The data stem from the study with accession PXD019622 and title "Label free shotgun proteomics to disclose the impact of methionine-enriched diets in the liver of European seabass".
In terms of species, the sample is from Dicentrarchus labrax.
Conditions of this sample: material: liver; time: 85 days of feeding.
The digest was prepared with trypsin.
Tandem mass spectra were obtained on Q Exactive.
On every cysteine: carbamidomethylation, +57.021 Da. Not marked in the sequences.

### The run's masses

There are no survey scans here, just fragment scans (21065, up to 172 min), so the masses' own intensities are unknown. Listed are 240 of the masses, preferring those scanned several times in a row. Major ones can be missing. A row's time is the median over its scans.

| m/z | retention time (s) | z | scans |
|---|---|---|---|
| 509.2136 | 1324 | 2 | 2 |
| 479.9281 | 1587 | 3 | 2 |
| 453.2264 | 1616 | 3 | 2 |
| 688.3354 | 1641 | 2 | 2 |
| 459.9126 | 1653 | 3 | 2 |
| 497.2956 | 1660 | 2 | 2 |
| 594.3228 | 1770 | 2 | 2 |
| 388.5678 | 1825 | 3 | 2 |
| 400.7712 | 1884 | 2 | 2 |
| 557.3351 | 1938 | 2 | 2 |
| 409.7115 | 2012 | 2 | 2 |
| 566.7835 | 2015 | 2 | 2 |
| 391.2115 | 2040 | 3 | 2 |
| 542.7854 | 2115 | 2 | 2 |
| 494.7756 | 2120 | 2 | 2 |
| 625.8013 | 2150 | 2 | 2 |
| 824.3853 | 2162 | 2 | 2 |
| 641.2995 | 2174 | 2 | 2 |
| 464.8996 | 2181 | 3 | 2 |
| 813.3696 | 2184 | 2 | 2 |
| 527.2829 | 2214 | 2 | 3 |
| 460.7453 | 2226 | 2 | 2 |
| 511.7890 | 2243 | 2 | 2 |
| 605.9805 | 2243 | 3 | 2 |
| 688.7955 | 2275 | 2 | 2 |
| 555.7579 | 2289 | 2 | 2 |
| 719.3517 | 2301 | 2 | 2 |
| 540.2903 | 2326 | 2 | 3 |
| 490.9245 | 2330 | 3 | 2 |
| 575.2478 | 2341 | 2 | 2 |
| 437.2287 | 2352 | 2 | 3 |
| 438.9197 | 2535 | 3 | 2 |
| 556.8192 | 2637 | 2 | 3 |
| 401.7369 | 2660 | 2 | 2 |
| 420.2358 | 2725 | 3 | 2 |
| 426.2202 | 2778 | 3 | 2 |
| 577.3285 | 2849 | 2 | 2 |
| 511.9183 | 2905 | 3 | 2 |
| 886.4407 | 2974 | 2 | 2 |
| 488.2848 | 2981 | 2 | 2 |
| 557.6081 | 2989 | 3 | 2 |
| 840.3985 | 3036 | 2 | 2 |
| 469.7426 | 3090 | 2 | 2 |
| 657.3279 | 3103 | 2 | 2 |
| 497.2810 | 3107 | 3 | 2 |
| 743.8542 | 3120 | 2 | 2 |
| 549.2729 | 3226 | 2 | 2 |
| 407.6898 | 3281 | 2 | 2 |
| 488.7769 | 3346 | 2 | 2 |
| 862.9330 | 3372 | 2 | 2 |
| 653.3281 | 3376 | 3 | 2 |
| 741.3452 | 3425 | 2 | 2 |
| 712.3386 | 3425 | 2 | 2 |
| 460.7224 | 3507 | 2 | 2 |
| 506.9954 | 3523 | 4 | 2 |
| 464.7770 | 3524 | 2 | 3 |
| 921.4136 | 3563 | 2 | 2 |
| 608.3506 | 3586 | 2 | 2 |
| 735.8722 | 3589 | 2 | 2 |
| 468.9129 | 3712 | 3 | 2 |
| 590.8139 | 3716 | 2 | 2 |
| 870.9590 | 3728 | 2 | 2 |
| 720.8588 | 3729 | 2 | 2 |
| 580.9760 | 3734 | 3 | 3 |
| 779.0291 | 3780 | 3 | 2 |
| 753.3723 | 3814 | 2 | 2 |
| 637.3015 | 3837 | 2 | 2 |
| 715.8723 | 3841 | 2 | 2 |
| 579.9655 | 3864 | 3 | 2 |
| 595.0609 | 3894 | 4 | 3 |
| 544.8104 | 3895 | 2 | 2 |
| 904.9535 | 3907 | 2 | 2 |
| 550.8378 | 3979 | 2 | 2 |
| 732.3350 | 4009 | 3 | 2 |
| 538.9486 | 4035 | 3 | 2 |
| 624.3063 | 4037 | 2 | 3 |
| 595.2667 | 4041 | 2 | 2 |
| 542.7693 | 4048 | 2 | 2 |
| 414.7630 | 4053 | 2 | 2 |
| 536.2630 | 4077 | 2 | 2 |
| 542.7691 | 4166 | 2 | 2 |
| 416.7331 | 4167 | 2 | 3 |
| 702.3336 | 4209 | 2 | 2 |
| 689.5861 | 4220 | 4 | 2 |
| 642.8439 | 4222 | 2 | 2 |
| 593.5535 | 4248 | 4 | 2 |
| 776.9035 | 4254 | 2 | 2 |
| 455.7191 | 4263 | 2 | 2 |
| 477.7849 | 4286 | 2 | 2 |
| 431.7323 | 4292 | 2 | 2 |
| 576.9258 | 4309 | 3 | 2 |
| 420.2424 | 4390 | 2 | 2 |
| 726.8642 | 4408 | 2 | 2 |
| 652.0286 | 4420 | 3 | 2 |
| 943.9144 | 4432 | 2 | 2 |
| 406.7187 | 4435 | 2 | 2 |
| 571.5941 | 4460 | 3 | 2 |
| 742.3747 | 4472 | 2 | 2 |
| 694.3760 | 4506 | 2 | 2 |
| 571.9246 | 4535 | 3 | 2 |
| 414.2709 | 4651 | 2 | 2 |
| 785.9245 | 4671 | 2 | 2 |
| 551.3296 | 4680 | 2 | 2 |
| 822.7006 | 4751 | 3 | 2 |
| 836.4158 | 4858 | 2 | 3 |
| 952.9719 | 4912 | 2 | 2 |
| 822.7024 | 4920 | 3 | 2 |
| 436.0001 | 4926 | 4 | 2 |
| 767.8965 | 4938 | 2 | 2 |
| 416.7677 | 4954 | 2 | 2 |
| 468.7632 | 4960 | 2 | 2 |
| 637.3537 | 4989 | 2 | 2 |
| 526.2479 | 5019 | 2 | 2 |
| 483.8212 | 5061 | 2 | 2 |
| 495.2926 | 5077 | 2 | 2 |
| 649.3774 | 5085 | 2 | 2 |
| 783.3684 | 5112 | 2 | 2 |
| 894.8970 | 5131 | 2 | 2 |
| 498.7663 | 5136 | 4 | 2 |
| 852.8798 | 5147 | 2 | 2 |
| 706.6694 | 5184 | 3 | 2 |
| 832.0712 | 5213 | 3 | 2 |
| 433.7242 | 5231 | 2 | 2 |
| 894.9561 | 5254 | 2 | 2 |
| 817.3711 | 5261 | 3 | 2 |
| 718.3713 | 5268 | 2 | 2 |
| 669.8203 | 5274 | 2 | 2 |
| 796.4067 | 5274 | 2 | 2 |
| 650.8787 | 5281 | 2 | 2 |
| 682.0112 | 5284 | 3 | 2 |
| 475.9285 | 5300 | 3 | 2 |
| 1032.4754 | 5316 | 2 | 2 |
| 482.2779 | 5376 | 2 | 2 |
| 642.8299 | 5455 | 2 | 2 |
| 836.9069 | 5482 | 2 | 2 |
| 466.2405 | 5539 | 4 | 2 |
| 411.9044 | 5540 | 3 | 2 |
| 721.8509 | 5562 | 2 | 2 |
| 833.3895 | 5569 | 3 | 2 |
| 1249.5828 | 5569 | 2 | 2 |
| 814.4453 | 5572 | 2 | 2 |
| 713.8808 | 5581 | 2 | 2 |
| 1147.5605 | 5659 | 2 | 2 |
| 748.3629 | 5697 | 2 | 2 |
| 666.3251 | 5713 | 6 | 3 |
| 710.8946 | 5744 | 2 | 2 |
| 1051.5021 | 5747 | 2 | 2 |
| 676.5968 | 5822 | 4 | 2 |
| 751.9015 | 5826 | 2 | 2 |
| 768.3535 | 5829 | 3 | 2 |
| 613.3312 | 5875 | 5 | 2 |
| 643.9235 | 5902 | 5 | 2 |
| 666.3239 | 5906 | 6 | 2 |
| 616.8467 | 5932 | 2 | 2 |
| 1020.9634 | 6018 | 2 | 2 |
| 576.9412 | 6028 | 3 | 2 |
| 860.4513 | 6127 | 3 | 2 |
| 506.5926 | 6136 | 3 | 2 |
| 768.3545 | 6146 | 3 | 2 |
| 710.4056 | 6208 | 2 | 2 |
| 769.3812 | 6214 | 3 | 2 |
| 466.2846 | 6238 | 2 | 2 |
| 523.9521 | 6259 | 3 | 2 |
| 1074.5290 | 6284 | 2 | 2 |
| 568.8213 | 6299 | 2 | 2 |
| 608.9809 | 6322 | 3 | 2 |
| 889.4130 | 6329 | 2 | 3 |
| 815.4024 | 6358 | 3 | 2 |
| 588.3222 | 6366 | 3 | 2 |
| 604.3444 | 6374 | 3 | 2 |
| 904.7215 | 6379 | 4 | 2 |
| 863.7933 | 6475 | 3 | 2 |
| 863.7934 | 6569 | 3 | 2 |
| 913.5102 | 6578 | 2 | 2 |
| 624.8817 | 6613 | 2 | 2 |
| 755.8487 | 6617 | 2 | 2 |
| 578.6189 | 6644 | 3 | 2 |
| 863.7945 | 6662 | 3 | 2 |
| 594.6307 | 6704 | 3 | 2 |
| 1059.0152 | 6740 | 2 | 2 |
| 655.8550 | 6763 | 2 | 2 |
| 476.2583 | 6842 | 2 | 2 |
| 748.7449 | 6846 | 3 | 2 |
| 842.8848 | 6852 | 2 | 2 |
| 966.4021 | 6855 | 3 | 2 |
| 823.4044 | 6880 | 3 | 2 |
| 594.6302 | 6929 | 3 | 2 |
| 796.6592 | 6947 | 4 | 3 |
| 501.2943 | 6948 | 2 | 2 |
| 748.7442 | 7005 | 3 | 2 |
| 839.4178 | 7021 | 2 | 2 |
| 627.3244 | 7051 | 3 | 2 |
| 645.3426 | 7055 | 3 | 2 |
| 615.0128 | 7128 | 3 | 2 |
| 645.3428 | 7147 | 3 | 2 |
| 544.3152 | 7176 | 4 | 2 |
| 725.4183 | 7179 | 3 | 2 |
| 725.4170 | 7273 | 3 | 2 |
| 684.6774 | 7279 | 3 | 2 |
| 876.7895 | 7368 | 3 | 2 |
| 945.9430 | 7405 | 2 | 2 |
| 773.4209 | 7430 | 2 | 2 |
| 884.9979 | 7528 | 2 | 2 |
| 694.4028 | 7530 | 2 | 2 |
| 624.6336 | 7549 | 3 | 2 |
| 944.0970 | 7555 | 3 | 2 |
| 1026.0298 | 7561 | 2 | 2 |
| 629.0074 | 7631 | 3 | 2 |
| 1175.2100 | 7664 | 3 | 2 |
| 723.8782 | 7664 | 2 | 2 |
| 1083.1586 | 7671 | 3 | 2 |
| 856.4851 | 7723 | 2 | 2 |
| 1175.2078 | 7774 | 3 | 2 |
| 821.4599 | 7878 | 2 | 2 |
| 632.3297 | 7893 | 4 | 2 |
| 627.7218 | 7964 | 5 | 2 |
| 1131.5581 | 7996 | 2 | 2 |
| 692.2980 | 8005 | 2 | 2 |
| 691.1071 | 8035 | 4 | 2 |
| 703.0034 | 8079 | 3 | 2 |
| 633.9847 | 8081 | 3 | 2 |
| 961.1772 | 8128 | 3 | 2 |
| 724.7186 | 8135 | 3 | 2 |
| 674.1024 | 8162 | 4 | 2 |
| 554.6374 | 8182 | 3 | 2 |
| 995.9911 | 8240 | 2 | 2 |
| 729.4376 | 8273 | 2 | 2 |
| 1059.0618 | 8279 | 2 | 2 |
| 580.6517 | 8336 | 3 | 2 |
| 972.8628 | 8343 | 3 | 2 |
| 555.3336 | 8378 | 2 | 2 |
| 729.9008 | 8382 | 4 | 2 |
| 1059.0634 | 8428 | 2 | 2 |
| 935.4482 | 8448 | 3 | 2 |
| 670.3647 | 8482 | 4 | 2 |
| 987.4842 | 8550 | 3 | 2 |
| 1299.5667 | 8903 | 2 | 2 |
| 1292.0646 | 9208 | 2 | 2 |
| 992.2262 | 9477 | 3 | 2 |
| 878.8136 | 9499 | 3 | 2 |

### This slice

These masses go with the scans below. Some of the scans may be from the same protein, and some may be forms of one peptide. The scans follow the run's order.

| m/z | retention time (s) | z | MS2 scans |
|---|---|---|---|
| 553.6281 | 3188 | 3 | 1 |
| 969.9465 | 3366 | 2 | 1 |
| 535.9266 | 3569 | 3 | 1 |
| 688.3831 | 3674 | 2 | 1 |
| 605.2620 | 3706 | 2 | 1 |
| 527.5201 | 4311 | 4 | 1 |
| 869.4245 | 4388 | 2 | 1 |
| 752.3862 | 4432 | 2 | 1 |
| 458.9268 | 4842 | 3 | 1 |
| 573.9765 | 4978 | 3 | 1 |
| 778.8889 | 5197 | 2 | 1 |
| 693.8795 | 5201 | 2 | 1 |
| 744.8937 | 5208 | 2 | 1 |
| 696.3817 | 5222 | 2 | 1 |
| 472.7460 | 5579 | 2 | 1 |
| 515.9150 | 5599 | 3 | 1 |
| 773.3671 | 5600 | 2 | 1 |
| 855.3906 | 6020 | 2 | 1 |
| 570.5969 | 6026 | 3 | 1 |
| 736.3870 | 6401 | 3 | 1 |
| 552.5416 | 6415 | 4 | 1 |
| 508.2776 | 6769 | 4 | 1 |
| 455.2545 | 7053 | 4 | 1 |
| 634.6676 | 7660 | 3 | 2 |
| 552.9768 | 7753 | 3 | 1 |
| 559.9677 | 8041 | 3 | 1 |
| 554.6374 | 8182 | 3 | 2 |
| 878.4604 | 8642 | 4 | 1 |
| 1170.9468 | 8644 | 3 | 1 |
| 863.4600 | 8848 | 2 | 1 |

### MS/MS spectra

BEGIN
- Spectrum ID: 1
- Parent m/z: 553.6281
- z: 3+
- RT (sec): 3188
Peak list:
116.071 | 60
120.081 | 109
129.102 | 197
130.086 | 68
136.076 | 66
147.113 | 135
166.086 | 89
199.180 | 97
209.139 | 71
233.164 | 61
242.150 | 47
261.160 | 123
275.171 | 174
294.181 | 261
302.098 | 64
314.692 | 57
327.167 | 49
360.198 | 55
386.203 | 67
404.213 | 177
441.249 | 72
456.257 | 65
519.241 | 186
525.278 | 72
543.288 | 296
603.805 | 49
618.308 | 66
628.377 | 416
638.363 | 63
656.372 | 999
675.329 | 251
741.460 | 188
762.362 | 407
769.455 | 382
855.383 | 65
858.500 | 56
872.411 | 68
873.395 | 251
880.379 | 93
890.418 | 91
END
Possible peptides:
  ARVESLIQSGVDEGAK [0.99]
From: Methylmalonate-semialdehyde/malonate-semialdehyde dehydrogenase [acylating], mitochondrial (LOC127367833, A0A8C4D911)
Ion assignments: 129.10 is y1-H2O, 130.09 is y1-NH3, 147.11 is y1, 242.15 is internal-IQ, 275.17 is y3, 302.10 is internal-DEG, 386.20 is y4-H2O, 404.21 is y4, 456.26 is b4, 519.24 is y5, 525.28 is b5-H2O, 543.29 is b5, 618.31 is y6, 628.38 is a6, 638.36 is b6-H2O, 656.37 is b6, 675.33 is y7, 741.46 is a7, 762.36 is y8, 769.46 is b7, 872.41 is y9-H2O, 873.40 is y9-NH3, 890.42 is y9

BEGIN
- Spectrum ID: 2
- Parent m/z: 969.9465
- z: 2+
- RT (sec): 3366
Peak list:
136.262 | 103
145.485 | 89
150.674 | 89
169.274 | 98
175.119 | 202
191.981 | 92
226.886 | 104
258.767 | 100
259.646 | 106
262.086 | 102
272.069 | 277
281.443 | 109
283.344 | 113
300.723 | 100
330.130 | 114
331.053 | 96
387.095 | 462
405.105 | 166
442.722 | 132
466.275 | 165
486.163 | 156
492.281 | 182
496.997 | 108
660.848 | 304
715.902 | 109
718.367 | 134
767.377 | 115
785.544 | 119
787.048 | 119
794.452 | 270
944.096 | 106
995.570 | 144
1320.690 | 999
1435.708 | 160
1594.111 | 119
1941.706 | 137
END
Possible peptides:
  ECDVDPNDTVNTIYKR [0.90]
From: 10-formyltetrahydrofolate dehydrogenase (aldh1l1, A0A8P4KKV0)
Ion assignments: 175.12 is y1, 262.09 is a2, 272.07 is b2-H2O, 330.13 is internal-DVD, 387.10 is b3-H2O, 405.11 is b3, 466.28 is y3, 486.16 is b4-H2O, 660.85 is y11++, 718.37 is y12++, 794.45 is y6, 1320.69 is y11, 1435.71 is y12

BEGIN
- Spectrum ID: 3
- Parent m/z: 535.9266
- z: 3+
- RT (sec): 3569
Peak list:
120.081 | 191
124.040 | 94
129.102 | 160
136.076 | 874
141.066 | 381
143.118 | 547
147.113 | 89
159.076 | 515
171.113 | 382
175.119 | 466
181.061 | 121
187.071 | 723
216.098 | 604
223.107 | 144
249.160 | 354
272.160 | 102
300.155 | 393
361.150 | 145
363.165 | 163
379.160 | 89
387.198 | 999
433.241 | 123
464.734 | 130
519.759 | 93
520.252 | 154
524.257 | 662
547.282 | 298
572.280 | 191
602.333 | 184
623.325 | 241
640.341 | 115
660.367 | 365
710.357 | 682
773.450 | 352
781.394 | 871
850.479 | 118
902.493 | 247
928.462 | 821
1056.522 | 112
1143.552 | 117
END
Possible peptides:
  GEIYSQFASVHPDR [0.99]
From: Uncharacterized protein (zgc:154075, A0A8P4G6Q0)
Ion assignments: 120.08 is imm F, 136.08 is imm Y, 159.08 is a2, 175.12 is y1, 187.07 is b2, 216.10 is internal-SQ, 272.16 is a3, 300.16 is b3, 361.15 is internal-YSQ-H2O, 363.17 is internal-SQF, 379.16 is internal-YSQ, 387.20 is y3, 464.73 is y8++, 519.76 is y9-H2O++, 520.25 is y9-NH3++, 524.26 is y4, 572.28 is y10++, 623.33 is y5, 710.36 is y6, 781.39 is y7, 928.46 is y8, 1056.52 is y9, 1143.55 is y10

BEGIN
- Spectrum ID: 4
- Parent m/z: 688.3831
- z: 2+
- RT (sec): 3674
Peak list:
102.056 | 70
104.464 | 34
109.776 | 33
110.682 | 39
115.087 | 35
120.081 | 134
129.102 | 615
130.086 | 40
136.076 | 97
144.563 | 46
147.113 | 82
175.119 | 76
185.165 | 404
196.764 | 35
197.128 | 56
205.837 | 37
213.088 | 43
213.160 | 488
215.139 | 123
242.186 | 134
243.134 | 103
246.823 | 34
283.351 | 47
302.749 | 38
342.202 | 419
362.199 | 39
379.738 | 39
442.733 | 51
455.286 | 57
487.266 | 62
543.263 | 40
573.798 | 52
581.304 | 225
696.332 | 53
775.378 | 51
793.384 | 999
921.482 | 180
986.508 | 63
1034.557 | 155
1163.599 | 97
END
Possible peptides:
  VIELKPDFTSAR [0.99]
From: DnaJ homolog subfamily C member 3 (dnajc3a, A0A8P4KNF2)
Ion assignments: 102.06 is imm E, 120.08 is imm F, 175.12 is y1, 185.17 is a2, 213.09 is internal-PD, 213.16 is b2, 215.14 is internal-IE-CO, 242.19 is internal-LK, 243.13 is internal-IE, 342.20 is b3, 455.29 is b4, 573.80 is y10-NH3++, 581.30 is y5, 696.33 is y6, 775.38 is y7-H2O, 793.38 is y7, 921.48 is y8, 1034.56 is y9, 1163.60 is y10

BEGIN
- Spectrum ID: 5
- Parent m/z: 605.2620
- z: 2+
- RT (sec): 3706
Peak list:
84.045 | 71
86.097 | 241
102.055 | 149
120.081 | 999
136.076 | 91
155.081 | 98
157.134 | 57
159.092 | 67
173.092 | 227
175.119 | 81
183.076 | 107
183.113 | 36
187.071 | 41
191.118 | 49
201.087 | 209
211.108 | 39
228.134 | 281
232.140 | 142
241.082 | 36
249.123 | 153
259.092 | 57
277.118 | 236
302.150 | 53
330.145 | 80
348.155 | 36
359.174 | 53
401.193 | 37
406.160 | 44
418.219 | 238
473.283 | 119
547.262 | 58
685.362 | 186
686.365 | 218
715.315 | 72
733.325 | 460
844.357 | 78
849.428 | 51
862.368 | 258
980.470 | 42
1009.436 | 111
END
Possible peptides:
  EAFEEGEWGR [0.99]
From: 10-formyltetrahydrofolate dehydrogenase (aldh1l1, A0A8P4KKV0)
Ion assignments: 84.05 is imm E-H2O, 102.06 is a1, 120.08 is imm F, 159.09 is imm W, 173.09 is a2, 175.12 is y1, 183.08 is b2-H2O, 187.07 is internal-EG, 201.09 is b2, 232.14 is y2, 241.08 is internal-EE-H2O, 249.12 is internal-FE-CO, 259.09 is internal-EE, 277.12 is internal-FE, 330.15 is b3-H2O, 348.16 is b3, 401.19 is y3-NH3, 406.16 is internal-FEE, 418.22 is y3, 547.26 is y4, 715.32 is y6-H2O, 733.33 is y6, 844.36 is y7-H2O, 862.37 is y7, 1009.44 is y8

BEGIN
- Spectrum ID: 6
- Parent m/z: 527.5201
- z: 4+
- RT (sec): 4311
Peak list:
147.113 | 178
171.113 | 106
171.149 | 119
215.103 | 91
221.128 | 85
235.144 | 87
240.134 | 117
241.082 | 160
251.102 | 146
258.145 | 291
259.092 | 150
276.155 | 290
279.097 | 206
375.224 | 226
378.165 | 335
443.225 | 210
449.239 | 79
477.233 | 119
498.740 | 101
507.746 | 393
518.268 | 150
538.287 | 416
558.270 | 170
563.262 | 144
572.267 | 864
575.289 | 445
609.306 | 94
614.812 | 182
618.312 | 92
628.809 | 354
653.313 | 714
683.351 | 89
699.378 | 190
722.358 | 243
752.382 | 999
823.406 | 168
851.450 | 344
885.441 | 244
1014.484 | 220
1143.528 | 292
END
Possible peptides:
  KLRGEDGEEELVVDYVEK [0.99]
From: 10-formyltetrahydrofolate dehydrogenase (aldh1l1, A0A8P4KKV0)
Ion assignments: 147.11 is y1, 215.10 is internal-VD, 241.08 is internal-EE-H2O, 251.10 is internal-DY-CO, 258.15 is y2-H2O, 259.09 is internal-EE, 276.16 is y2, 279.10 is internal-DY, 375.22 is y3, 378.17 is internal-VDY, 443.23 is b8++, 477.23 is internal-VVDY, 498.74 is b9-H2O++, 507.75 is b9++, 538.29 is y4, 563.26 is b10-H2O++, 572.27 is b10++, 628.81 is b11++, 653.31 is y5, 699.38 is b6, 752.38 is y6, 851.45 is y7, 885.44 is b8, 1014.48 is b9, 1143.53 is b10

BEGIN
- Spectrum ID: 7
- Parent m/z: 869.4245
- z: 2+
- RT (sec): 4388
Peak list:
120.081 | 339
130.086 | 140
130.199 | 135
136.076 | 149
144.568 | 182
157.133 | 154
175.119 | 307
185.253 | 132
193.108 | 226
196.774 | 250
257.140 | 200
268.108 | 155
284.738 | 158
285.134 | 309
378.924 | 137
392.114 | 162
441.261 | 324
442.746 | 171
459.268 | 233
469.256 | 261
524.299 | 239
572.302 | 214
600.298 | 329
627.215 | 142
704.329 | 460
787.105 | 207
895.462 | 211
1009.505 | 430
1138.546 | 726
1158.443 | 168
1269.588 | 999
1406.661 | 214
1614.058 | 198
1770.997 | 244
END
Possible peptides:
  ALFHMENSYSVANVR [0.99]
From: Xanthine dehydrogenase/oxidase (A0A8C4EW54)
Ion assignments: 120.08 is imm F, 136.08 is imm Y, 157.13 is a2, 175.12 is y1, 257.14 is internal-FH-CO, 285.13 is internal-FH, 441.26 is a4, 459.27 is y4, 469.26 is b4, 572.30 is a5, 600.30 is b5, 895.46 is y8, 1009.51 is y9, 1138.55 is y10, 1269.59 is y11

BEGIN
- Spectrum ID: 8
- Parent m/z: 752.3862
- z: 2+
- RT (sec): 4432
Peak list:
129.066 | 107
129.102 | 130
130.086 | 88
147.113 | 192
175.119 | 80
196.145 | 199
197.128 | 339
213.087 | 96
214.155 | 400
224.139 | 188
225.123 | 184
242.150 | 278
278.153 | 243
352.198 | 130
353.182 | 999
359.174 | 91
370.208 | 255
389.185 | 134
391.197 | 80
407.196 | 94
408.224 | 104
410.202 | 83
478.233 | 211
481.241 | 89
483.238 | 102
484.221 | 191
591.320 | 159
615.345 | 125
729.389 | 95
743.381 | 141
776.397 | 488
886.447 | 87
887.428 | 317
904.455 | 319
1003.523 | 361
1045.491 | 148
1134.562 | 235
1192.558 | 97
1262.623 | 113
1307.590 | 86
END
Possible peptides:
  QLQMVQGQLAEMK [0.99]
From: Myosin-9 (LOC127357124, A0A8C4IEF8)
Ion assignments: 129.10 is y1-H2O, 130.09 is y1-NH3, 147.11 is y1, 214.16 is a2, 224.14 is b2-H2O, 225.12 is b2-NH3, 242.15 is b2, 278.15 is y2, 352.20 is b3-H2O, 353.18 is b3-NH3, 359.17 is internal-QMV, 370.21 is b3, 389.19 is y3-H2O, 407.20 is y3, 478.23 is y4, 483.24 is b4-H2O, 484.22 is b4-NH3, 591.32 is y5, 743.38 is p-H2O++, 776.40 is y7, 886.45 is y8-H2O, 887.43 is y8-NH3, 904.46 is y8, 1003.52 is y9, 1134.56 is y10, 1262.62 is y11
Probable second peptide in the scan: TPDFSNDNPLETR (2+), giving 175.12 is y1, 615.35 is y5, 729.39 is y6, 1045.49 is y9, 1192.56 is y10, 1307.59 is y11

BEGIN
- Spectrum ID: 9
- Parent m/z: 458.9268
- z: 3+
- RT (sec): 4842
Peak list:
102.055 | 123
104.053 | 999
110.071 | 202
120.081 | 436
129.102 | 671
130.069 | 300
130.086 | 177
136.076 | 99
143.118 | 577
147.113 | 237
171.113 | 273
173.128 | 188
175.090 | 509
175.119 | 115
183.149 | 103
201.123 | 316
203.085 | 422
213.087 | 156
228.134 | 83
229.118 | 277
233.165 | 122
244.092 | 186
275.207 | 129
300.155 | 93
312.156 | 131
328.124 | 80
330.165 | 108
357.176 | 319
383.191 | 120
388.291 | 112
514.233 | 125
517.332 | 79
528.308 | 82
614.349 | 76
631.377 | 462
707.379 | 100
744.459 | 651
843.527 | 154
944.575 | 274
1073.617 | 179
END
Possible peptides:
  MAVETVINELKK [0.99]
From: 60 kDa heat shock protein, mitochondrial (hspd1, A0A8P4KN40)
Ion assignments: 102.06 is imm E, 104.05 is imm M, 129.10 is y1-H2O, 130.09 is y1-NH3, 143.12 is internal-AV-CO, 147.11 is y1, 171.11 is internal-AV, 173.13 is internal-TV-CO, 175.09 is a2, 201.12 is internal-TV, 203.09 is b2, 228.13 is internal-IN, 229.12 is internal-VE, 244.09 is internal-NE, 275.21 is y2, 300.16 is internal-AVE, 312.16 is internal-VET-H2O, 330.17 is internal-VET, 357.18 is internal-INE, 388.29 is y3, 514.23 is b5-H2O, 517.33 is y4, 528.31 is y9-H2O++, 614.35 is y5-NH3, 631.38 is y5, 744.46 is y6, 843.53 is y7, 944.58 is y8, 1073.62 is y9

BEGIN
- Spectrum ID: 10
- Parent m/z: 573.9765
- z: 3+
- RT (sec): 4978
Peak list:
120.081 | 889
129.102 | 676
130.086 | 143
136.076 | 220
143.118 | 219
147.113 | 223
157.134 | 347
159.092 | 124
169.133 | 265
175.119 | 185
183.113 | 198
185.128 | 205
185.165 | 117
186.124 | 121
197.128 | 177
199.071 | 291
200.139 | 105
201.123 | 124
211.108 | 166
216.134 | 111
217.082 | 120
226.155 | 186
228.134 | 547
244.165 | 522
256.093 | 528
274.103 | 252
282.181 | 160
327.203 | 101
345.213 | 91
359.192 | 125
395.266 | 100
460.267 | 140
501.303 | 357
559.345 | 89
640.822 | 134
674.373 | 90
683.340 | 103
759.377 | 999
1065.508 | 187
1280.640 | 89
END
Possible peptides:
  LNVISKDEFDTLTPK [0.99]
From: La ribonucleoprotein 1B (A0A8P4KE91)
Ion assignments: 120.08 is imm F, 129.10 is y1-H2O, 130.09 is y1-NH3, 147.11 is y1, 200.14 is a2, 211.11 is b2-NH3, 226.16 is y2-H2O, 228.13 is b2, 244.17 is y2, 327.20 is b3, 345.21 is y3, 559.35 is y5, 640.82 is y11++, 674.37 is y6, 1065.51 is y9, 1280.64 is y11

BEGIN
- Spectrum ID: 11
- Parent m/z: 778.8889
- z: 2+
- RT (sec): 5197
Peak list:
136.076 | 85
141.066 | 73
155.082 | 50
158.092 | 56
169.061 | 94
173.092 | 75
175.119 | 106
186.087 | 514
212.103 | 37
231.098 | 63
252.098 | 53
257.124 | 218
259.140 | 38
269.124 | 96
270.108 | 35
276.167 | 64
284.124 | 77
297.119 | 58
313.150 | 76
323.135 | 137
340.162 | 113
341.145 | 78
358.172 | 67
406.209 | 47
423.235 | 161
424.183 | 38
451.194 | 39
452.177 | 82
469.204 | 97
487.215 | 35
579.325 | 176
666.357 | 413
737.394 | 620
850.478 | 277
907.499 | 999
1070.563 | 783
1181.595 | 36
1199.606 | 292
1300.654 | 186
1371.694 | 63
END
Possible peptides:
  ANATEYGLASGVFTR [0.99]
From: 10-formyltetrahydrofolate dehydrogenase (aldh1l1, A0A8P4KKV0)
Ion assignments: 136.08 is imm Y, 155.08 is internal-AT-H2O, 158.09 is a2, 169.06 is b2-NH3, 173.09 is internal-AT, 175.12 is y1, 186.09 is b2, 231.10 is internal-TE, 257.12 is b3, 259.14 is y2-NH3, 276.17 is y2, 340.16 is b4-H2O, 341.15 is b4-NH3, 358.17 is b4, 406.21 is y3-NH3, 423.24 is y3, 469.20 is b5-H2O, 487.22 is b5, 579.33 is y5, 666.36 is y6, 737.39 is y7, 850.48 is y8, 907.50 is y9, 1070.56 is y10, 1181.60 is y11-H2O, 1199.61 is y11, 1300.65 is y12, 1371.69 is y13

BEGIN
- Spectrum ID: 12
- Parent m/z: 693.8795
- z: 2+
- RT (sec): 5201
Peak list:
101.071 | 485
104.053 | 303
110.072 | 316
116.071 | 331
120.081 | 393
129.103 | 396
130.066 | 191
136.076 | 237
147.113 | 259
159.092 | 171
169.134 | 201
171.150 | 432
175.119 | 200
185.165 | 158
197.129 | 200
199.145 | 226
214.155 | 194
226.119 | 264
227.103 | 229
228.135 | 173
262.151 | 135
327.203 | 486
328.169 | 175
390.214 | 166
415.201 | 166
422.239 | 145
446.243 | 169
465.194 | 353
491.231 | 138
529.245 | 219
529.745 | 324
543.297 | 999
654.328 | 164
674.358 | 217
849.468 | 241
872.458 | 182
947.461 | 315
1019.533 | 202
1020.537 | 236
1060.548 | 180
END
Possible peptides:
  VVQLFQEPPMAK [0.99]
From: Small ribosomal subunit protein mS33 (mrps33, A0A8C4EDZ8)
Ion assignments: 101.07 is imm Q, 104.05 is imm M, 120.08 is imm F, 129.10 is y1-H2O, 147.11 is y1, 171.15 is a2, 199.15 is b2, 327.20 is b3, 446.24 is y4, 543.30 is y5, 654.33 is y6-H2O, 947.46 is y8, 1060.55 is y9

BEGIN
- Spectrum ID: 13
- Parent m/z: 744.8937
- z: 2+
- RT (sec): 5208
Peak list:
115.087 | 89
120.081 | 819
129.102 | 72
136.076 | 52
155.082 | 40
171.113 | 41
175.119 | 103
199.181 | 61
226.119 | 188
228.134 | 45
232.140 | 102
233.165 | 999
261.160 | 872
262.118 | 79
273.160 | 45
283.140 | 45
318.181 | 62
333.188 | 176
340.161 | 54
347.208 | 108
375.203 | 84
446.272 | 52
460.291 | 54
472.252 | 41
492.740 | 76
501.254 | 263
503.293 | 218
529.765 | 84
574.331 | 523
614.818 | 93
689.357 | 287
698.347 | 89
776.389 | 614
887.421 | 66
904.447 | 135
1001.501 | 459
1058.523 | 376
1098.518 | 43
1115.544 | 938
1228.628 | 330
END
Possible peptides:
  FLLGGPQSDAGLTGR [0.99]
From: S-adenosylmethionine synthase (A0A8C4HQQ8)
Ion assignments: 120.08 is imm F, 155.08 is internal-GP, 171.11 is internal-LG, 175.12 is y1, 226.12 is internal-PQ, 228.13 is internal-LGG, 232.14 is y2, 233.17 is a2, 261.16 is b2, 283.14 is internal-GPQ, 333.19 is y3, 340.16 is internal-GGPQ, 446.27 is y4, 492.74 is y10-NH3++, 501.25 is y10++, 503.29 is y5, 529.77 is y11++, 574.33 is y6, 614.82 is y13++, 689.36 is y7, 776.39 is y8, 887.42 is y9-NH3, 904.45 is y9, 1001.50 is y10, 1058.52 is y11, 1098.52 is y12-NH3, 1115.54 is y12, 1228.63 is y13

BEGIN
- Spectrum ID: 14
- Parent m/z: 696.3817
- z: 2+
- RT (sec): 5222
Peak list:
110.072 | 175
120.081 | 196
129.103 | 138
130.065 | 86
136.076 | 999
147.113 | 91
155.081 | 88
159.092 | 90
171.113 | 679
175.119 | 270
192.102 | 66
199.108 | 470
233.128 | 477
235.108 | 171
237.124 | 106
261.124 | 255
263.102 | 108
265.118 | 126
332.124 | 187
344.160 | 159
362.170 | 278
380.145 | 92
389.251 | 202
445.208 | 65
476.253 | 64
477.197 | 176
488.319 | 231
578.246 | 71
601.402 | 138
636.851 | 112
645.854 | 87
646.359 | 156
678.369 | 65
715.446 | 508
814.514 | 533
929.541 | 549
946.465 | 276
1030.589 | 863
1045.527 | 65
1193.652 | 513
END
Possible peptides:
  TPYTDVNLVTIR [0.99]
From: Isocitrate dehydrogenase [NAD] subunit, mitochondrial (LOC127351028, A0A8P4KI03)
Ion assignments: 136.08 is imm Y, 171.11 is a2, 175.12 is y1, 199.11 is b2, 233.13 is internal-PY-CO, 237.12 is internal-YT-CO, 261.12 is internal-PY, 265.12 is internal-YT, 344.16 is b3-H2O, 362.17 is b3, 380.15 is internal-YTD, 389.25 is y3, 445.21 is b4-H2O, 477.20 is internal-PYTD, 488.32 is y4, 578.25 is b5, 601.40 is y5, 636.85 is y11-H2O++, 645.85 is y11++, 715.45 is y6, 814.51 is y7, 929.54 is y8, 1030.59 is y9, 1193.65 is y10

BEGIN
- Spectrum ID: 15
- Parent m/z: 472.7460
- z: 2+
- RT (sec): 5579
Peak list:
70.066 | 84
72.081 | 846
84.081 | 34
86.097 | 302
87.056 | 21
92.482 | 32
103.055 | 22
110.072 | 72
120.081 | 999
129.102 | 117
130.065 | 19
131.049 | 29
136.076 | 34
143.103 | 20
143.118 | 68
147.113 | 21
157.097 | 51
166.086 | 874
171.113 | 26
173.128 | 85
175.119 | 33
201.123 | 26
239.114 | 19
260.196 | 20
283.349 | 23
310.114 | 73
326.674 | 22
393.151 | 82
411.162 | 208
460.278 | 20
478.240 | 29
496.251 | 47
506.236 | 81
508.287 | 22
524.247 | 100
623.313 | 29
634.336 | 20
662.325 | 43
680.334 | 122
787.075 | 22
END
Possible peptides:
  DGHTIVGVF [0.99]
From: 10-formyltetrahydrofolate dehydrogenase (aldh1l1, A0A8P4KKV0)
Ion assignments: 72.08 is imm V, 86.10 is imm L/I, 110.07 is imm H, 120.08 is imm F, 129.10 is internal-VG-CO, 157.10 is internal-VG, 166.09 is y1, 239.11 is internal-HT, 310.11 is b3, 393.15 is b4-H2O, 411.16 is b4, 496.25 is a5, 506.24 is b5-H2O, 524.25 is b5, 623.31 is b6, 662.33 is b7-H2O, 680.33 is b7

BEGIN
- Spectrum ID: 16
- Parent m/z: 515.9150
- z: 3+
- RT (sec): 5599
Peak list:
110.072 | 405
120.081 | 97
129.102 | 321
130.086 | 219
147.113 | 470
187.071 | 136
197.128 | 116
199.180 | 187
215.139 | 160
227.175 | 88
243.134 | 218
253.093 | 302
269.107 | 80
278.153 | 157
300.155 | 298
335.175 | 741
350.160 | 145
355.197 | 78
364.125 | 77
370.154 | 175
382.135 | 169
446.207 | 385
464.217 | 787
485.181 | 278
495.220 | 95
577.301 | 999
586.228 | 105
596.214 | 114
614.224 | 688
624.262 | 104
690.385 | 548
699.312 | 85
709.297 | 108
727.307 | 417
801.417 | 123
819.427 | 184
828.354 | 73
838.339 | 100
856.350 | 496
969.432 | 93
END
Possible peptides:
  TMHDELEIIEGMK [0.99]
From: 60 kDa heat shock protein, mitochondrial (hspd1, A0A8P4KN40)
Ion assignments: 110.07 is imm H, 129.10 is y1-H2O, 130.09 is y1-NH3, 147.11 is y1, 187.07 is internal-EG, 199.18 is internal-II-CO, 215.14 is internal-EL-CO, 227.18 is internal-II, 243.13 is internal-EL, 253.09 is internal-HD, 269.11 is internal-MH, 278.15 is y2, 300.16 is internal-IEG, 335.18 is y3, 364.13 is internal-HDE-H2O, 370.15 is b3, 382.14 is internal-HDE, 446.21 is y4-H2O, 464.22 is y4, 485.18 is b4, 495.22 is internal-HDEL, 577.30 is y5, 586.23 is a5, 596.21 is b5-H2O, 614.22 is b5, 690.39 is y6, 699.31 is a6, 709.30 is b6-H2O, 727.31 is b6, 801.42 is y7-H2O, 819.43 is y7, 828.35 is a7, 838.34 is b7-H2O, 856.35 is b7, 969.43 is b8

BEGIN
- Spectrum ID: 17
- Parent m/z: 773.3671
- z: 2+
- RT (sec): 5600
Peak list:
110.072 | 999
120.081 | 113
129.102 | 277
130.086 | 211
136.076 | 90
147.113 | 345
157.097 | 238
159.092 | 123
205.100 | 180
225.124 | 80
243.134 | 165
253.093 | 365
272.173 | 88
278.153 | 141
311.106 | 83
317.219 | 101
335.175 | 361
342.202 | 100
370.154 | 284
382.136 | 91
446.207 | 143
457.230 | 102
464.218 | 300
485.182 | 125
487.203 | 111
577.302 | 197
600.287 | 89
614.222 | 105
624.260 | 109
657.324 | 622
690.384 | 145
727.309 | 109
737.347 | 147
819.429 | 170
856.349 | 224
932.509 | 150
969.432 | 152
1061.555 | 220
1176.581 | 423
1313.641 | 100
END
The same neutral mass as scan 16, at another charge and at about the same time. Recurring here: that scan's b8, y1, y2, y3, y4, y5, y6 and y7.
Possible peptides:
  TMHDELEIIEGMK [0.99]
From: 60 kDa heat shock protein, mitochondrial (hspd1, A0A8P4KN40)
Ion assignments: 110.07 is imm H, 129.10 is y1-H2O, 130.09 is y1-NH3, 147.11 is y1, 205.10 is a2, 225.12 is internal-EL-H2O, 243.13 is internal-EL, 253.09 is internal-HD, 278.15 is y2, 335.18 is y3, 370.15 is b3, 382.14 is internal-HDE, 446.21 is y4-H2O, 464.22 is y4, 485.18 is b4, 487.20 is internal-DELE, 577.30 is y5, 614.22 is b5, 657.32 is y11++, 690.38 is y6, 727.31 is b6, 819.43 is y7, 856.35 is b7, 932.51 is y8, 969.43 is b8, 1061.56 is y9, 1176.58 is y10, 1313.64 is y11

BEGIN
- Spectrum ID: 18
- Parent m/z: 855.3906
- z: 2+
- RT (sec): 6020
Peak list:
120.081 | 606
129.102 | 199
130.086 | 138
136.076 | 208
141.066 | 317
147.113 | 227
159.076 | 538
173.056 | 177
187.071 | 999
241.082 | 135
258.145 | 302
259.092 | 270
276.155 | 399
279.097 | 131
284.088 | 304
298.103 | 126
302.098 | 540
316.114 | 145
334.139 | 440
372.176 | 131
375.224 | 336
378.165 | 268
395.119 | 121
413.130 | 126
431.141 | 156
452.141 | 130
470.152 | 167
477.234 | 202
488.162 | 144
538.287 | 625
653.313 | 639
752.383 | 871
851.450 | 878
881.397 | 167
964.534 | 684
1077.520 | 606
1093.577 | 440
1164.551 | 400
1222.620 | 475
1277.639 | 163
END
Relative to scan 6, the neutral mass is about 397.28 Da lighter. Shared peaks include that scan's y1, y2, y3, y4, y5, y6 and y7. Shifted by that mass: that scan's b6 to 302.10 (b3 here), b8 to 488.16 (b5 here).
Possible peptides:
  GEDGEEELVVDYVEK [0.99]
From: 10-formyltetrahydrofolate dehydrogenase (aldh1l1, A0A8P4KKV0)
Ion assignments: 129.10 is y1-H2O, 130.09 is y1-NH3, 136.08 is imm Y, 147.11 is y1, 159.08 is a2, 173.06 is internal-DG, 187.07 is b2, 241.08 is internal-EE-H2O, 258.15 is y2-H2O, 259.09 is internal-EE, 276.16 is y2, 279.10 is internal-DY, 284.09 is b3-H2O, 298.10 is internal-GEE-H2O, 302.10 is b3, 316.11 is internal-GEE, 372.18 is internal-EEL, 375.22 is y3, 378.17 is internal-VDY, 431.14 is internal-EDGE, 470.15 is b5-H2O, 477.23 is internal-VVDY, 488.16 is b5, 538.29 is y4, 653.31 is y5, 752.38 is y6, 851.45 is y7, 964.53 is y8, 1093.58 is y9, 1222.62 is y10
Probable second peptide in the scan: EGFVLSPVEGTQGDFK (2+), giving 334.14 is b3, 881.40 is y8, 1077.52 is y10, 1164.55 is y11, 1277.64 is y12

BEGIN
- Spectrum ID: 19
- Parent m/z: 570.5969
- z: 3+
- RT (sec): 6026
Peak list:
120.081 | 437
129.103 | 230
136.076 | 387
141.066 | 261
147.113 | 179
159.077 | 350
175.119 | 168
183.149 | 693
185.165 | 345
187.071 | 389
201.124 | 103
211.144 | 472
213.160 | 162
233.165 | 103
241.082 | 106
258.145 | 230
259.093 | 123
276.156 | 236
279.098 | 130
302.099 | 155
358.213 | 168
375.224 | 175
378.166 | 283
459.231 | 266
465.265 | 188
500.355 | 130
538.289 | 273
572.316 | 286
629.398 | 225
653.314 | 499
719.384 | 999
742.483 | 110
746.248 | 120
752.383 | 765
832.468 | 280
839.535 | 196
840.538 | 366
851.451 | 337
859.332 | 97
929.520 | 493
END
The same neutral mass as scan 18, at another charge and at about the same time. Shared peaks include scan 18's b3, y1, y2, y3, y4, y5, y6 and y7.
Possible peptides:
  GEDGEEELVVDYVEK [0.99]
From: 10-formyltetrahydrofolate dehydrogenase (aldh1l1, A0A8P4KKV0)
Ion assignments: 129.10 is y1-H2O, 136.08 is imm Y, 147.11 is y1, 159.08 is a2, 187.07 is b2, 258.15 is y2-H2O, 276.16 is y2, 302.10 is b3, 375.22 is y3, 378.17 is internal-VDY, 538.29 is y4, 653.31 is y5, 746.25 is b7, 752.38 is y6, 851.45 is y7, 859.33 is b8

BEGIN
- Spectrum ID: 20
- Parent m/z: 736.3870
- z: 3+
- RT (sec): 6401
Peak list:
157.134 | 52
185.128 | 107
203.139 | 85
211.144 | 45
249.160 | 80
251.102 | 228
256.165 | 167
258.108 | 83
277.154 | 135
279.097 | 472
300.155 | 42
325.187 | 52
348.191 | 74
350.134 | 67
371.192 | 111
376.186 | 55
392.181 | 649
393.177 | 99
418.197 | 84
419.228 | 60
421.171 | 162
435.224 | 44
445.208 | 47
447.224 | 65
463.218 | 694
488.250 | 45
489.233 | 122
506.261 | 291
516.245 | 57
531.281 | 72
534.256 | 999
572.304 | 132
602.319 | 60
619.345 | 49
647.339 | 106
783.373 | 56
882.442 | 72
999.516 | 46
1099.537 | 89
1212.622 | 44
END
Possible peptides:
  TRLQQELDDLLVDQDHLR [0.60]
From: Myosin-9 (LOC127357124, A0A8C4IEF8), if the peptide is right
Ion assignments: 783.37 is y6, 882.44 is y7, 1099.54 is b9, 1212.62 is b10

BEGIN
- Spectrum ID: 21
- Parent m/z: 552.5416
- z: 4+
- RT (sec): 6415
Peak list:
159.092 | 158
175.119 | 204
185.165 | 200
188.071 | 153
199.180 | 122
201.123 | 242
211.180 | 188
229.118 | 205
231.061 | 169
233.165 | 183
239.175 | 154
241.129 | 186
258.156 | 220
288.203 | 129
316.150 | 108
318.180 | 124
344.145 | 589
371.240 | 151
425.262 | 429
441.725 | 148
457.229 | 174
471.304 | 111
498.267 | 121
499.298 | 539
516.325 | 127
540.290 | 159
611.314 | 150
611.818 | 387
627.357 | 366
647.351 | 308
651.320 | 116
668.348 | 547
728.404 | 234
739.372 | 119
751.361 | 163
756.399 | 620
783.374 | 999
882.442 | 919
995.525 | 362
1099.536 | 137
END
Possible peptides:
  TRLQQELDDLLVDQDHLR [0.99]
From: Myosin-9 (LOC127357124, A0A8C4IEF8)
Ion assignments: 175.12 is y1, 201.12 is internal-LD-CO, 229.12 is internal-LD, 231.06 is internal-DD, 241.13 is b2-NH3, 258.16 is b2, 288.20 is y2, 344.15 is internal-LDD, 371.24 is b3, 425.26 is y3, 441.73 is y7++, 457.23 is internal-LDDL, 471.30 is a4, 498.27 is y8++, 499.30 is b4, 540.29 is y4, 627.36 is b5, 651.32 is y5-NH3, 668.35 is y5, 728.40 is a6, 739.37 is b6-NH3, 756.40 is b6, 783.37 is y6, 882.44 is y7, 995.53 is y8, 1099.54 is b9

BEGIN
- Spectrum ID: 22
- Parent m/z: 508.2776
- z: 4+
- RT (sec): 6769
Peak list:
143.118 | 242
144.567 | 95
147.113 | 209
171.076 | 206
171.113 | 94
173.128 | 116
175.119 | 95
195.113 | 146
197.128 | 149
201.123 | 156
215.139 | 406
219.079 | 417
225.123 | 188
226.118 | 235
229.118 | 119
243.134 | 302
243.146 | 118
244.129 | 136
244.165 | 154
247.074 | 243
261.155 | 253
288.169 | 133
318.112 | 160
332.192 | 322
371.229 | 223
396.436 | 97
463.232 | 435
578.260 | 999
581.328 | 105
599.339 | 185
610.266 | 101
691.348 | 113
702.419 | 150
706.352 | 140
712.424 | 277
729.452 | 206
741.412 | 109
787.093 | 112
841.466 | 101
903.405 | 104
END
Possible peptides:
  KLELDLKELEAGIDMANK [0.99]
From: Myosin-9 (LOC127357124, A0A8C4IEF8)
Ion assignments: 147.11 is y1, 243.15 is y2-H2O, 244.13 is y2-NH3, 261.16 is y2, 318.11 is internal-DMA, 332.19 is y3, 371.23 is b3, 463.23 is y4, 578.26 is y5, 581.33 is b5-H2O, 599.34 is b5, 691.35 is y6, 712.42 is b6

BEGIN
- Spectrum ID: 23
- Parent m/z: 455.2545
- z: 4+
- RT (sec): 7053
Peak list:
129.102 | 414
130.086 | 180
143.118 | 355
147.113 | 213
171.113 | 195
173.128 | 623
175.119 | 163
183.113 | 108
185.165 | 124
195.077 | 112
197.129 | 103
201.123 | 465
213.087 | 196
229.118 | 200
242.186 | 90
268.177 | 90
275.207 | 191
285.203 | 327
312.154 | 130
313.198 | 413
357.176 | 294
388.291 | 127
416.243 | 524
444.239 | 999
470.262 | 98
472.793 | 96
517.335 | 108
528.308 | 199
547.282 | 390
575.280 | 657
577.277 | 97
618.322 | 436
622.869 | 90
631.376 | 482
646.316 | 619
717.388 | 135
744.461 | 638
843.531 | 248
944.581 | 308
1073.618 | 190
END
Relative to scan 9, this peptide measures about 443.23 Da heavier. Recurring here: scan 9's y2, y3, y4, y5, y6, y7, y8 and y9. Shifted by that mass: that scan's b2 to 646.32 (b6 here).
Possible peptides:
  RGVMMAVETVINELKK [0.99]
From: 60 kDa heat shock protein, mitochondrial (hspd1, A0A8P4KN40)
Ion assignments: 129.10 is y1-H2O, 130.09 is y1-NH3, 143.12 is internal-AV-CO, 147.11 is y1, 171.11 is internal-AV, 173.13 is internal-TV-CO, 183.11 is internal-TV-H2O, 201.12 is internal-TV, 229.12 is internal-VE, 242.19 is internal-LK, 275.21 is y2, 285.20 is a3, 313.20 is b3, 357.18 is internal-INE, 388.29 is y3, 416.24 is a4, 444.24 is b4, 470.26 is internal-INEL, 472.79 is y8++, 517.34 is y4, 528.31 is y9-H2O++, 547.28 is a5, 575.28 is b5, 618.32 is a6, 631.38 is y5, 646.32 is b6, 744.46 is y6, 843.53 is y7, 944.58 is y8, 1073.62 is y9

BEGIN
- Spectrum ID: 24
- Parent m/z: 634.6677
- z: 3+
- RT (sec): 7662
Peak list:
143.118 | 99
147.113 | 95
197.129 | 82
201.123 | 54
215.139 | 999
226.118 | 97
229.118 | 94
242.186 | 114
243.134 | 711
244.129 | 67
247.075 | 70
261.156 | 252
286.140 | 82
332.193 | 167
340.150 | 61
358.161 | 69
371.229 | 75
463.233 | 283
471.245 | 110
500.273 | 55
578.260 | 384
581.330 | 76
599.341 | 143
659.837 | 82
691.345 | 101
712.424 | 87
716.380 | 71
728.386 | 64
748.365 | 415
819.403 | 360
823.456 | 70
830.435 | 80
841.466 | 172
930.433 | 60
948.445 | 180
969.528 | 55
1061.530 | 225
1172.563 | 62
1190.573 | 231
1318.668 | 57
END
Compared with scan 22, this peptide measures about 128.10 Da lighter. The peaks in common include that scan's y1, y2, y3, y4, y5 and y6. Shifted by that mass: scan 22's b3 to 243.13 (b2 here), b5 to 471.25 (b4 here).
Possible peptides:
  LELDLKELEAGIDMANK [0.98]
From: Myosin-9 (LOC127357124, A0A8C4IEF8)
Ion assignments: 147.11 is y1, 201.12 is internal-LD-CO, 215.14 is a2, 229.12 is internal-LD, 242.19 is internal-LK, 243.13 is b2, 244.13 is y2-NH3, 247.08 is internal-DM, 261.16 is y2, 286.14 is internal-GID, 332.19 is y3, 340.15 is internal-ELD-H2O, 358.16 is internal-ELD, 371.23 is internal-LKE, 463.23 is y4, 471.25 is b4, 500.27 is internal-KELE, 578.26 is y5, 659.84 is y12++, 691.35 is y6, 712.42 is b6, 716.38 is y13++, 748.37 is y7, 819.40 is y8, 823.46 is b7-H2O, 830.44 is y15++, 841.47 is b7, 930.43 is y9-H2O, 948.45 is y9, 1061.53 is y10, 1172.56 is y11-H2O, 1190.57 is y11, 1318.67 is y12

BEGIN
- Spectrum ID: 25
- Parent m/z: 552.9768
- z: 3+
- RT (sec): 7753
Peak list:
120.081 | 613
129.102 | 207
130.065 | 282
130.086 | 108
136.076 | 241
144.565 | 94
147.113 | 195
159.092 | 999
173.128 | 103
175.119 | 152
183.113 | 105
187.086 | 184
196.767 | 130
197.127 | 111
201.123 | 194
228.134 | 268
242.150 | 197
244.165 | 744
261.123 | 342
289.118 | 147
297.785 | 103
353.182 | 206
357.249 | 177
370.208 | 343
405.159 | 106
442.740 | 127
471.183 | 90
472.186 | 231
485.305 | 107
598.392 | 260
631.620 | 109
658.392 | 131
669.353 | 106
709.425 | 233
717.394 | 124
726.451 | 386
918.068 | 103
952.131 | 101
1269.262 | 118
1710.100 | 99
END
Possible peptides:
  LNTVSMWVQLQIPK [0.99]
From: Proteasome activator complex subunit 1 (psme1, A0A8C4DS45)
Ion assignments: 129.10 is y1-H2O, 130.09 is y1-NH3, 147.11 is y1, 159.09 is imm W, 173.13 is internal-TV-CO, 183.11 is internal-TV-H2O, 201.12 is internal-TV, 228.13 is b2, 242.15 is internal-QL, 244.17 is y2, 357.25 is y3, 370.21 is internal-QLQ, 405.16 is internal-SMW, 485.31 is y4, 598.39 is y5, 709.43 is y6-NH3, 726.45 is y6

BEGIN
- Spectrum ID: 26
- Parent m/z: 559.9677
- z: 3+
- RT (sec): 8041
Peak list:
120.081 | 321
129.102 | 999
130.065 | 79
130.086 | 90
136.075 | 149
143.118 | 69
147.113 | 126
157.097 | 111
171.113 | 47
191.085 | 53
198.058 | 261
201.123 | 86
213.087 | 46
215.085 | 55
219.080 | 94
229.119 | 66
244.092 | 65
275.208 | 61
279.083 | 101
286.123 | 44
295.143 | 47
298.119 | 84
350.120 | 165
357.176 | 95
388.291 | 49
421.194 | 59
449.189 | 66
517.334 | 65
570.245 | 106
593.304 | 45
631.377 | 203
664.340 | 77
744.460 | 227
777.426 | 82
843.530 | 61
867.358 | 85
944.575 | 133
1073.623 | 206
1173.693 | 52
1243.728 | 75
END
Compared with scan 23, the neutral mass is about 140.11 Da lighter. The peaks in common include that scan's y2, y3, y4, y5, y6, y7, y8 and y9.
Possible peptides:
  GVM(ox)MAVETVINELKK [0.65]
  GVMM(ox)AVETVINELKK [0.35]
From: 60 kDa heat shock protein, mitochondrial (hspd1, A0A8P4KN40)
Ion assignments for the leading candidate: 129.10 is a2, 130.09 is y1-NH3, 143.12 is internal-AV-CO, 147.11 is y1, 157.10 is b2, 171.11 is internal-AV, 201.12 is internal-TV, 229.12 is internal-VE, 244.09 is internal-NE, 275.21 is y2, 279.08 is internal-M(ox)M, 286.12 is b3-H2O, 350.12 is internal-M(ox)MA, 357.18 is internal-INE, 388.29 is y3, 449.19 is internal-VM(ox)MA, 517.33 is y4, 631.38 is y5, 744.46 is y6, 843.53 is y7, 944.58 is y8, 1073.62 is y9, 1243.73 is y11

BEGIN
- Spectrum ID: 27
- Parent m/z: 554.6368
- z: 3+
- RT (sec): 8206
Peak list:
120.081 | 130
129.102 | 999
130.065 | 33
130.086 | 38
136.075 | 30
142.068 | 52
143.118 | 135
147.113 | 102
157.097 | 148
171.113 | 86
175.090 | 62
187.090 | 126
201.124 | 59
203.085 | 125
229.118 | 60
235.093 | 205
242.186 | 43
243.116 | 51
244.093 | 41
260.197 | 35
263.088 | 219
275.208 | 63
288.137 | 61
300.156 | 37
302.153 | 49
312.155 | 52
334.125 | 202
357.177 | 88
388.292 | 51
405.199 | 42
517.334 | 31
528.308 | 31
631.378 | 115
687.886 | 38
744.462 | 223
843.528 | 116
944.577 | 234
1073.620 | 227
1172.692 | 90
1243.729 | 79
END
Compared with scan 23, the neutral mass is about 156.10 Da lighter. Shared peaks include that scan's y2, y3, y4, y5, y6, y7, y8 and y9. Shifted by that mass: scan 23's b3 to 157.10 (b2 here), b4 to 288.14 (b3 here).
Possible peptides:
  GVMMAVETVINELKK [0.99]
From: 60 kDa heat shock protein, mitochondrial (hspd1, A0A8P4KN40)
Ion assignments: 129.10 is a2, 130.09 is y1-NH3, 143.12 is internal-AV-CO, 147.11 is y1, 157.10 is b2, 171.11 is internal-AV, 175.09 is internal-MA-CO, 201.12 is internal-TV, 203.09 is internal-MA, 229.12 is internal-VE, 235.09 is internal-MM-CO, 242.19 is internal-LK, 244.09 is internal-NE, 263.09 is internal-MM, 275.21 is y2, 288.14 is b3, 300.16 is internal-AVE, 302.15 is internal-MAV, 334.13 is internal-MMA, 357.18 is internal-INE, 388.29 is y3, 517.33 is y4, 528.31 is y9-H2O++, 631.38 is y5, 687.89 is y12++, 744.46 is y6, 843.53 is y7, 944.58 is y8, 1073.62 is y9, 1172.69 is y10, 1243.73 is y11

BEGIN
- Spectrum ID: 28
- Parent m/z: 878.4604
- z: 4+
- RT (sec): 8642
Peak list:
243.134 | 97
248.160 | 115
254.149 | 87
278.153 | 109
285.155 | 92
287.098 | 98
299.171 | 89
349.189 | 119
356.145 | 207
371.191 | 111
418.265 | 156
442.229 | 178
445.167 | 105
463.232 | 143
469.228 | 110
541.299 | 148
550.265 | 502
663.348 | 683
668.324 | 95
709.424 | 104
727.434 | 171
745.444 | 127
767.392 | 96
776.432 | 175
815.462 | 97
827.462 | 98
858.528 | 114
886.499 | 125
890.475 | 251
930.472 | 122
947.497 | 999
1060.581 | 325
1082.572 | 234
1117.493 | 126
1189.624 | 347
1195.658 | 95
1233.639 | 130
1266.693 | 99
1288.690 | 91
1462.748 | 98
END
Possible peptides:
  LSKPVTTPEEIAQVATISANGDVEIGNIISNAMK [0.90]
From: 60 kDa heat shock protein, mitochondrial (hspd1, A0A8P4KN40)
Ion assignments: 243.13 is internal-EI, 278.15 is y2, 285.16 is internal-IGN, 287.10 is internal-NGD, 299.17 is internal-AQV, 349.19 is y3, 356.15 is internal-PEE, 442.23 is internal-EIAQ, 463.23 is y4, 469.23 is internal-PEEI, 550.27 is y5, 663.35 is y6, 668.32 is internal-PEEIAQ, 709.42 is b7-H2O, 727.43 is b7, 776.43 is y7, 890.48 is y8, 930.47 is y9-NH3, 947.50 is y9, 1060.58 is y10, 1082.57 is b10, 1189.62 is y11, 1195.66 is b11, 1266.69 is b12, 1288.69 is y12

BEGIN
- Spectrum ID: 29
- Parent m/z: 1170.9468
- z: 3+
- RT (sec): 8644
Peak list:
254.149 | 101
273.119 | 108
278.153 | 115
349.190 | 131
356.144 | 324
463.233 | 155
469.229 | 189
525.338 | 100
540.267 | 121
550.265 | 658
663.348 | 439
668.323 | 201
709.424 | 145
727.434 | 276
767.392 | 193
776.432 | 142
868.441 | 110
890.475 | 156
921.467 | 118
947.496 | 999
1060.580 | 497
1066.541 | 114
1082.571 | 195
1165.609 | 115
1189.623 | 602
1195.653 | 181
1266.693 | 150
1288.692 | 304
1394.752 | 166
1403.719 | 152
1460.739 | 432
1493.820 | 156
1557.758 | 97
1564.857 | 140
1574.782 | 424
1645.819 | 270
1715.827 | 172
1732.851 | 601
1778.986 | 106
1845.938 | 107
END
Same neutral mass as scan 28, at another charge and at about the same time. Recurring here: that scan's y5, y6, y7, y8, y9, y10, y11 and y12.
Possible peptides:
  LSKPVTTPEEIAQVATISANGDVEIGNIISNAMK [0.99]
From: 60 kDa heat shock protein, mitochondrial (hspd1, A0A8P4KN40)
Ion assignments: 273.12 is internal-SAN, 278.15 is y2, 349.19 is y3, 356.14 is internal-PEE, 463.23 is y4, 469.23 is internal-PEEI, 525.34 is b5, 540.27 is internal-PEEIA, 550.27 is y5, 663.35 is y6, 668.32 is internal-PEEIAQ, 709.42 is b7-H2O, 727.43 is b7, 776.43 is y7, 890.48 is y8, 947.50 is y9, 1060.58 is y10, 1082.57 is b10, 1189.62 is y11, 1195.65 is b11, 1266.69 is b12, 1288.69 is y12, 1394.75 is b13, 1403.72 is y13, 1460.74 is y14, 1493.82 is b14, 1557.76 is y15-NH3, 1564.86 is b15, 1574.78 is y15, 1645.82 is y16, 1715.83 is y17-NH3, 1732.85 is y17, 1778.99 is b17, 1845.94 is y18

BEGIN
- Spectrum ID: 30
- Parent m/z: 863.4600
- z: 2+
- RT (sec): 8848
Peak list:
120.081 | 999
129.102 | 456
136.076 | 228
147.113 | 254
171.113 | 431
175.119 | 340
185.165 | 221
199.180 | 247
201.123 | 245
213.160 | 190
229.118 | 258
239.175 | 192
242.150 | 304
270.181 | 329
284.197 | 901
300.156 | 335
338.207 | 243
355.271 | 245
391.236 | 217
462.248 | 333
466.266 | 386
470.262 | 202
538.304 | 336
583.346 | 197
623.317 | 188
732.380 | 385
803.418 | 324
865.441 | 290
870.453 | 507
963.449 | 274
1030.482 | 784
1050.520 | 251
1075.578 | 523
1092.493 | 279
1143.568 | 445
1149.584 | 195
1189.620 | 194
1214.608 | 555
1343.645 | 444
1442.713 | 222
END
Possible peptides:
  IGLVEALCGFQFMLK [0.99]
From: DnaJ homolog subfamily A member 2 (dnaja2a, A0A8C4F5Q2)
Ion assignments: 120.08 is imm F, 129.10 is y1-H2O, 147.11 is y1, 171.11 is b2, 185.17 is internal-LV-CO, 201.12 is internal-VE-CO, 213.16 is internal-LV, 229.12 is internal-VE, 270.18 is internal-GLV, 284.20 is b3, 300.16 is internal-VEA, 391.24 is y3, 538.30 is y4, 583.35 is b6, 870.45 is y7, 1030.48 is y8, 1143.57 is y9, 1214.61 is y10, 1343.65 is y11, 1442.71 is y12

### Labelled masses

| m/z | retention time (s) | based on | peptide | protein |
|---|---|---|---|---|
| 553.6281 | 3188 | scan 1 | ARVESLIQSGVDEGAK | Methylmalonate-semialdehyde/malonate-semialdehyde dehydrogenase [acylating], mitochondrial (A0A8C4D911) |
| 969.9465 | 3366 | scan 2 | ECDVDPNDTVNTIYKR | aldh1l1 |
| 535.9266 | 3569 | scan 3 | GEIYSQFASVHPDR | Uncharacterized protein (A0A8P4G6Q0) |
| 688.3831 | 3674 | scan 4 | VIELKPDFTSAR | dnajc3a |
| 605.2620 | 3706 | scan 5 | EAFEEGEWGR | aldh1l1 |
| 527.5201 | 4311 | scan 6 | KLRGEDGEEELVVDYVEK | aldh1l1 |
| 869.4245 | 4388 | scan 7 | ALFHMENSYSVANVR | Xanthine dehydrogenase/oxidase (A0A8C4EW54) |
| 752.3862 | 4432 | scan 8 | QLQMVQGQLAEMK | Myosin-9 (A0A8C4IEF8) |
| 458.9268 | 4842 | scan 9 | MAVETVINELKK | hspd1 |
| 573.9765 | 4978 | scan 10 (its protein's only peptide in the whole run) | LNVISKDEFDTLTPK | La ribonucleoprotein 1B (A0A8P4KE91) (rests on one peptide) |
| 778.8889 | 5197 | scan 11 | ANATEYGLASGVFTR | aldh1l1 |
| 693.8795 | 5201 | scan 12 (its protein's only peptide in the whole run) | VVQLFQEPPMAK | mrps33 (rests on one peptide) |
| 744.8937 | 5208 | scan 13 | FLLGGPQSDAGLTGR | S-adenosylmethionine synthase (A0A8C4HQQ8) |
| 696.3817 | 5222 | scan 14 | TPYTDVNLVTIR | Isocitrate dehydrogenase [NAD] subunit, mitochondrial (A0A8P4KI03) |
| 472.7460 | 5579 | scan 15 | DGHTIVGVF | aldh1l1 |
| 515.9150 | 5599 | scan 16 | TMHDELEIIEGMK | hspd1 |
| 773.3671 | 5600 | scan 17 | TMHDELEIIEGMK | hspd1 |
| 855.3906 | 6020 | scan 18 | GEDGEEELVVDYVEK | aldh1l1 |
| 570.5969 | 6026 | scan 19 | GEDGEEELVVDYVEK | aldh1l1 |
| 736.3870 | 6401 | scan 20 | TRLQQELDDLLVDQDHLR (uncertain) | Myosin-9 (A0A8C4IEF8), if the peptide is right |
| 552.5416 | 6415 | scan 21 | TRLQQELDDLLVDQDHLR | Myosin-9 (A0A8C4IEF8) |
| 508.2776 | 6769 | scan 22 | KLELDLKELEAGIDMANK | Myosin-9 (A0A8C4IEF8) |
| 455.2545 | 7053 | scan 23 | RGVMMAVETVINELKK | hspd1 |
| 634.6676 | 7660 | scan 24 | LELDLKELEAGIDMANK | Myosin-9 (A0A8C4IEF8) |
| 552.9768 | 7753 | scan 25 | LNTVSMWVQLQIPK | psme1 |
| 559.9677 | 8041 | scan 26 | GVM(ox)MAVETVINELKK (site uncertain) | hspd1 |
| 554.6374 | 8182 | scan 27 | GVMMAVETVINELKK | hspd1 |
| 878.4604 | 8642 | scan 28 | LSKPVTTPEEIAQVATISANGDVEIGNIISNAMK | hspd1 |
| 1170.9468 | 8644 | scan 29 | LSKPVTTPEEIAQVATISANGDVEIGNIISNAMK | hspd1 |
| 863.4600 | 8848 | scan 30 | IGLVEALCGFQFMLK | dnaja2a |

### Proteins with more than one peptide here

- Scans 2, 5, 6, 11, 15, 18 and 19: 6 peptides of 10-formyltetrahydrofolate dehydrogenase (aldh1l1, A0A8P4KKV0). These scans cover residues 22-30, 151-166, 393-410, 469-478 and 826-840 of its 901 residues.
- Scans 8, 21, 22 and 24: 4 peptides of Myosin-9 (LOC127357124, A0A8C4IEF8). These scans cover residues 1361-1373, 1419-1436 and 1617-1634 of its 1960 residues. Scan 20 may belong here too.
- Scans 9, 16, 17, 23, 26, 27, 28 and 29: 5 peptides of 60 kDa heat shock protein, mitochondrial (hspd1, A0A8P4KN40). These scans cover residues 142-191 and 206-218 of its 579 residues.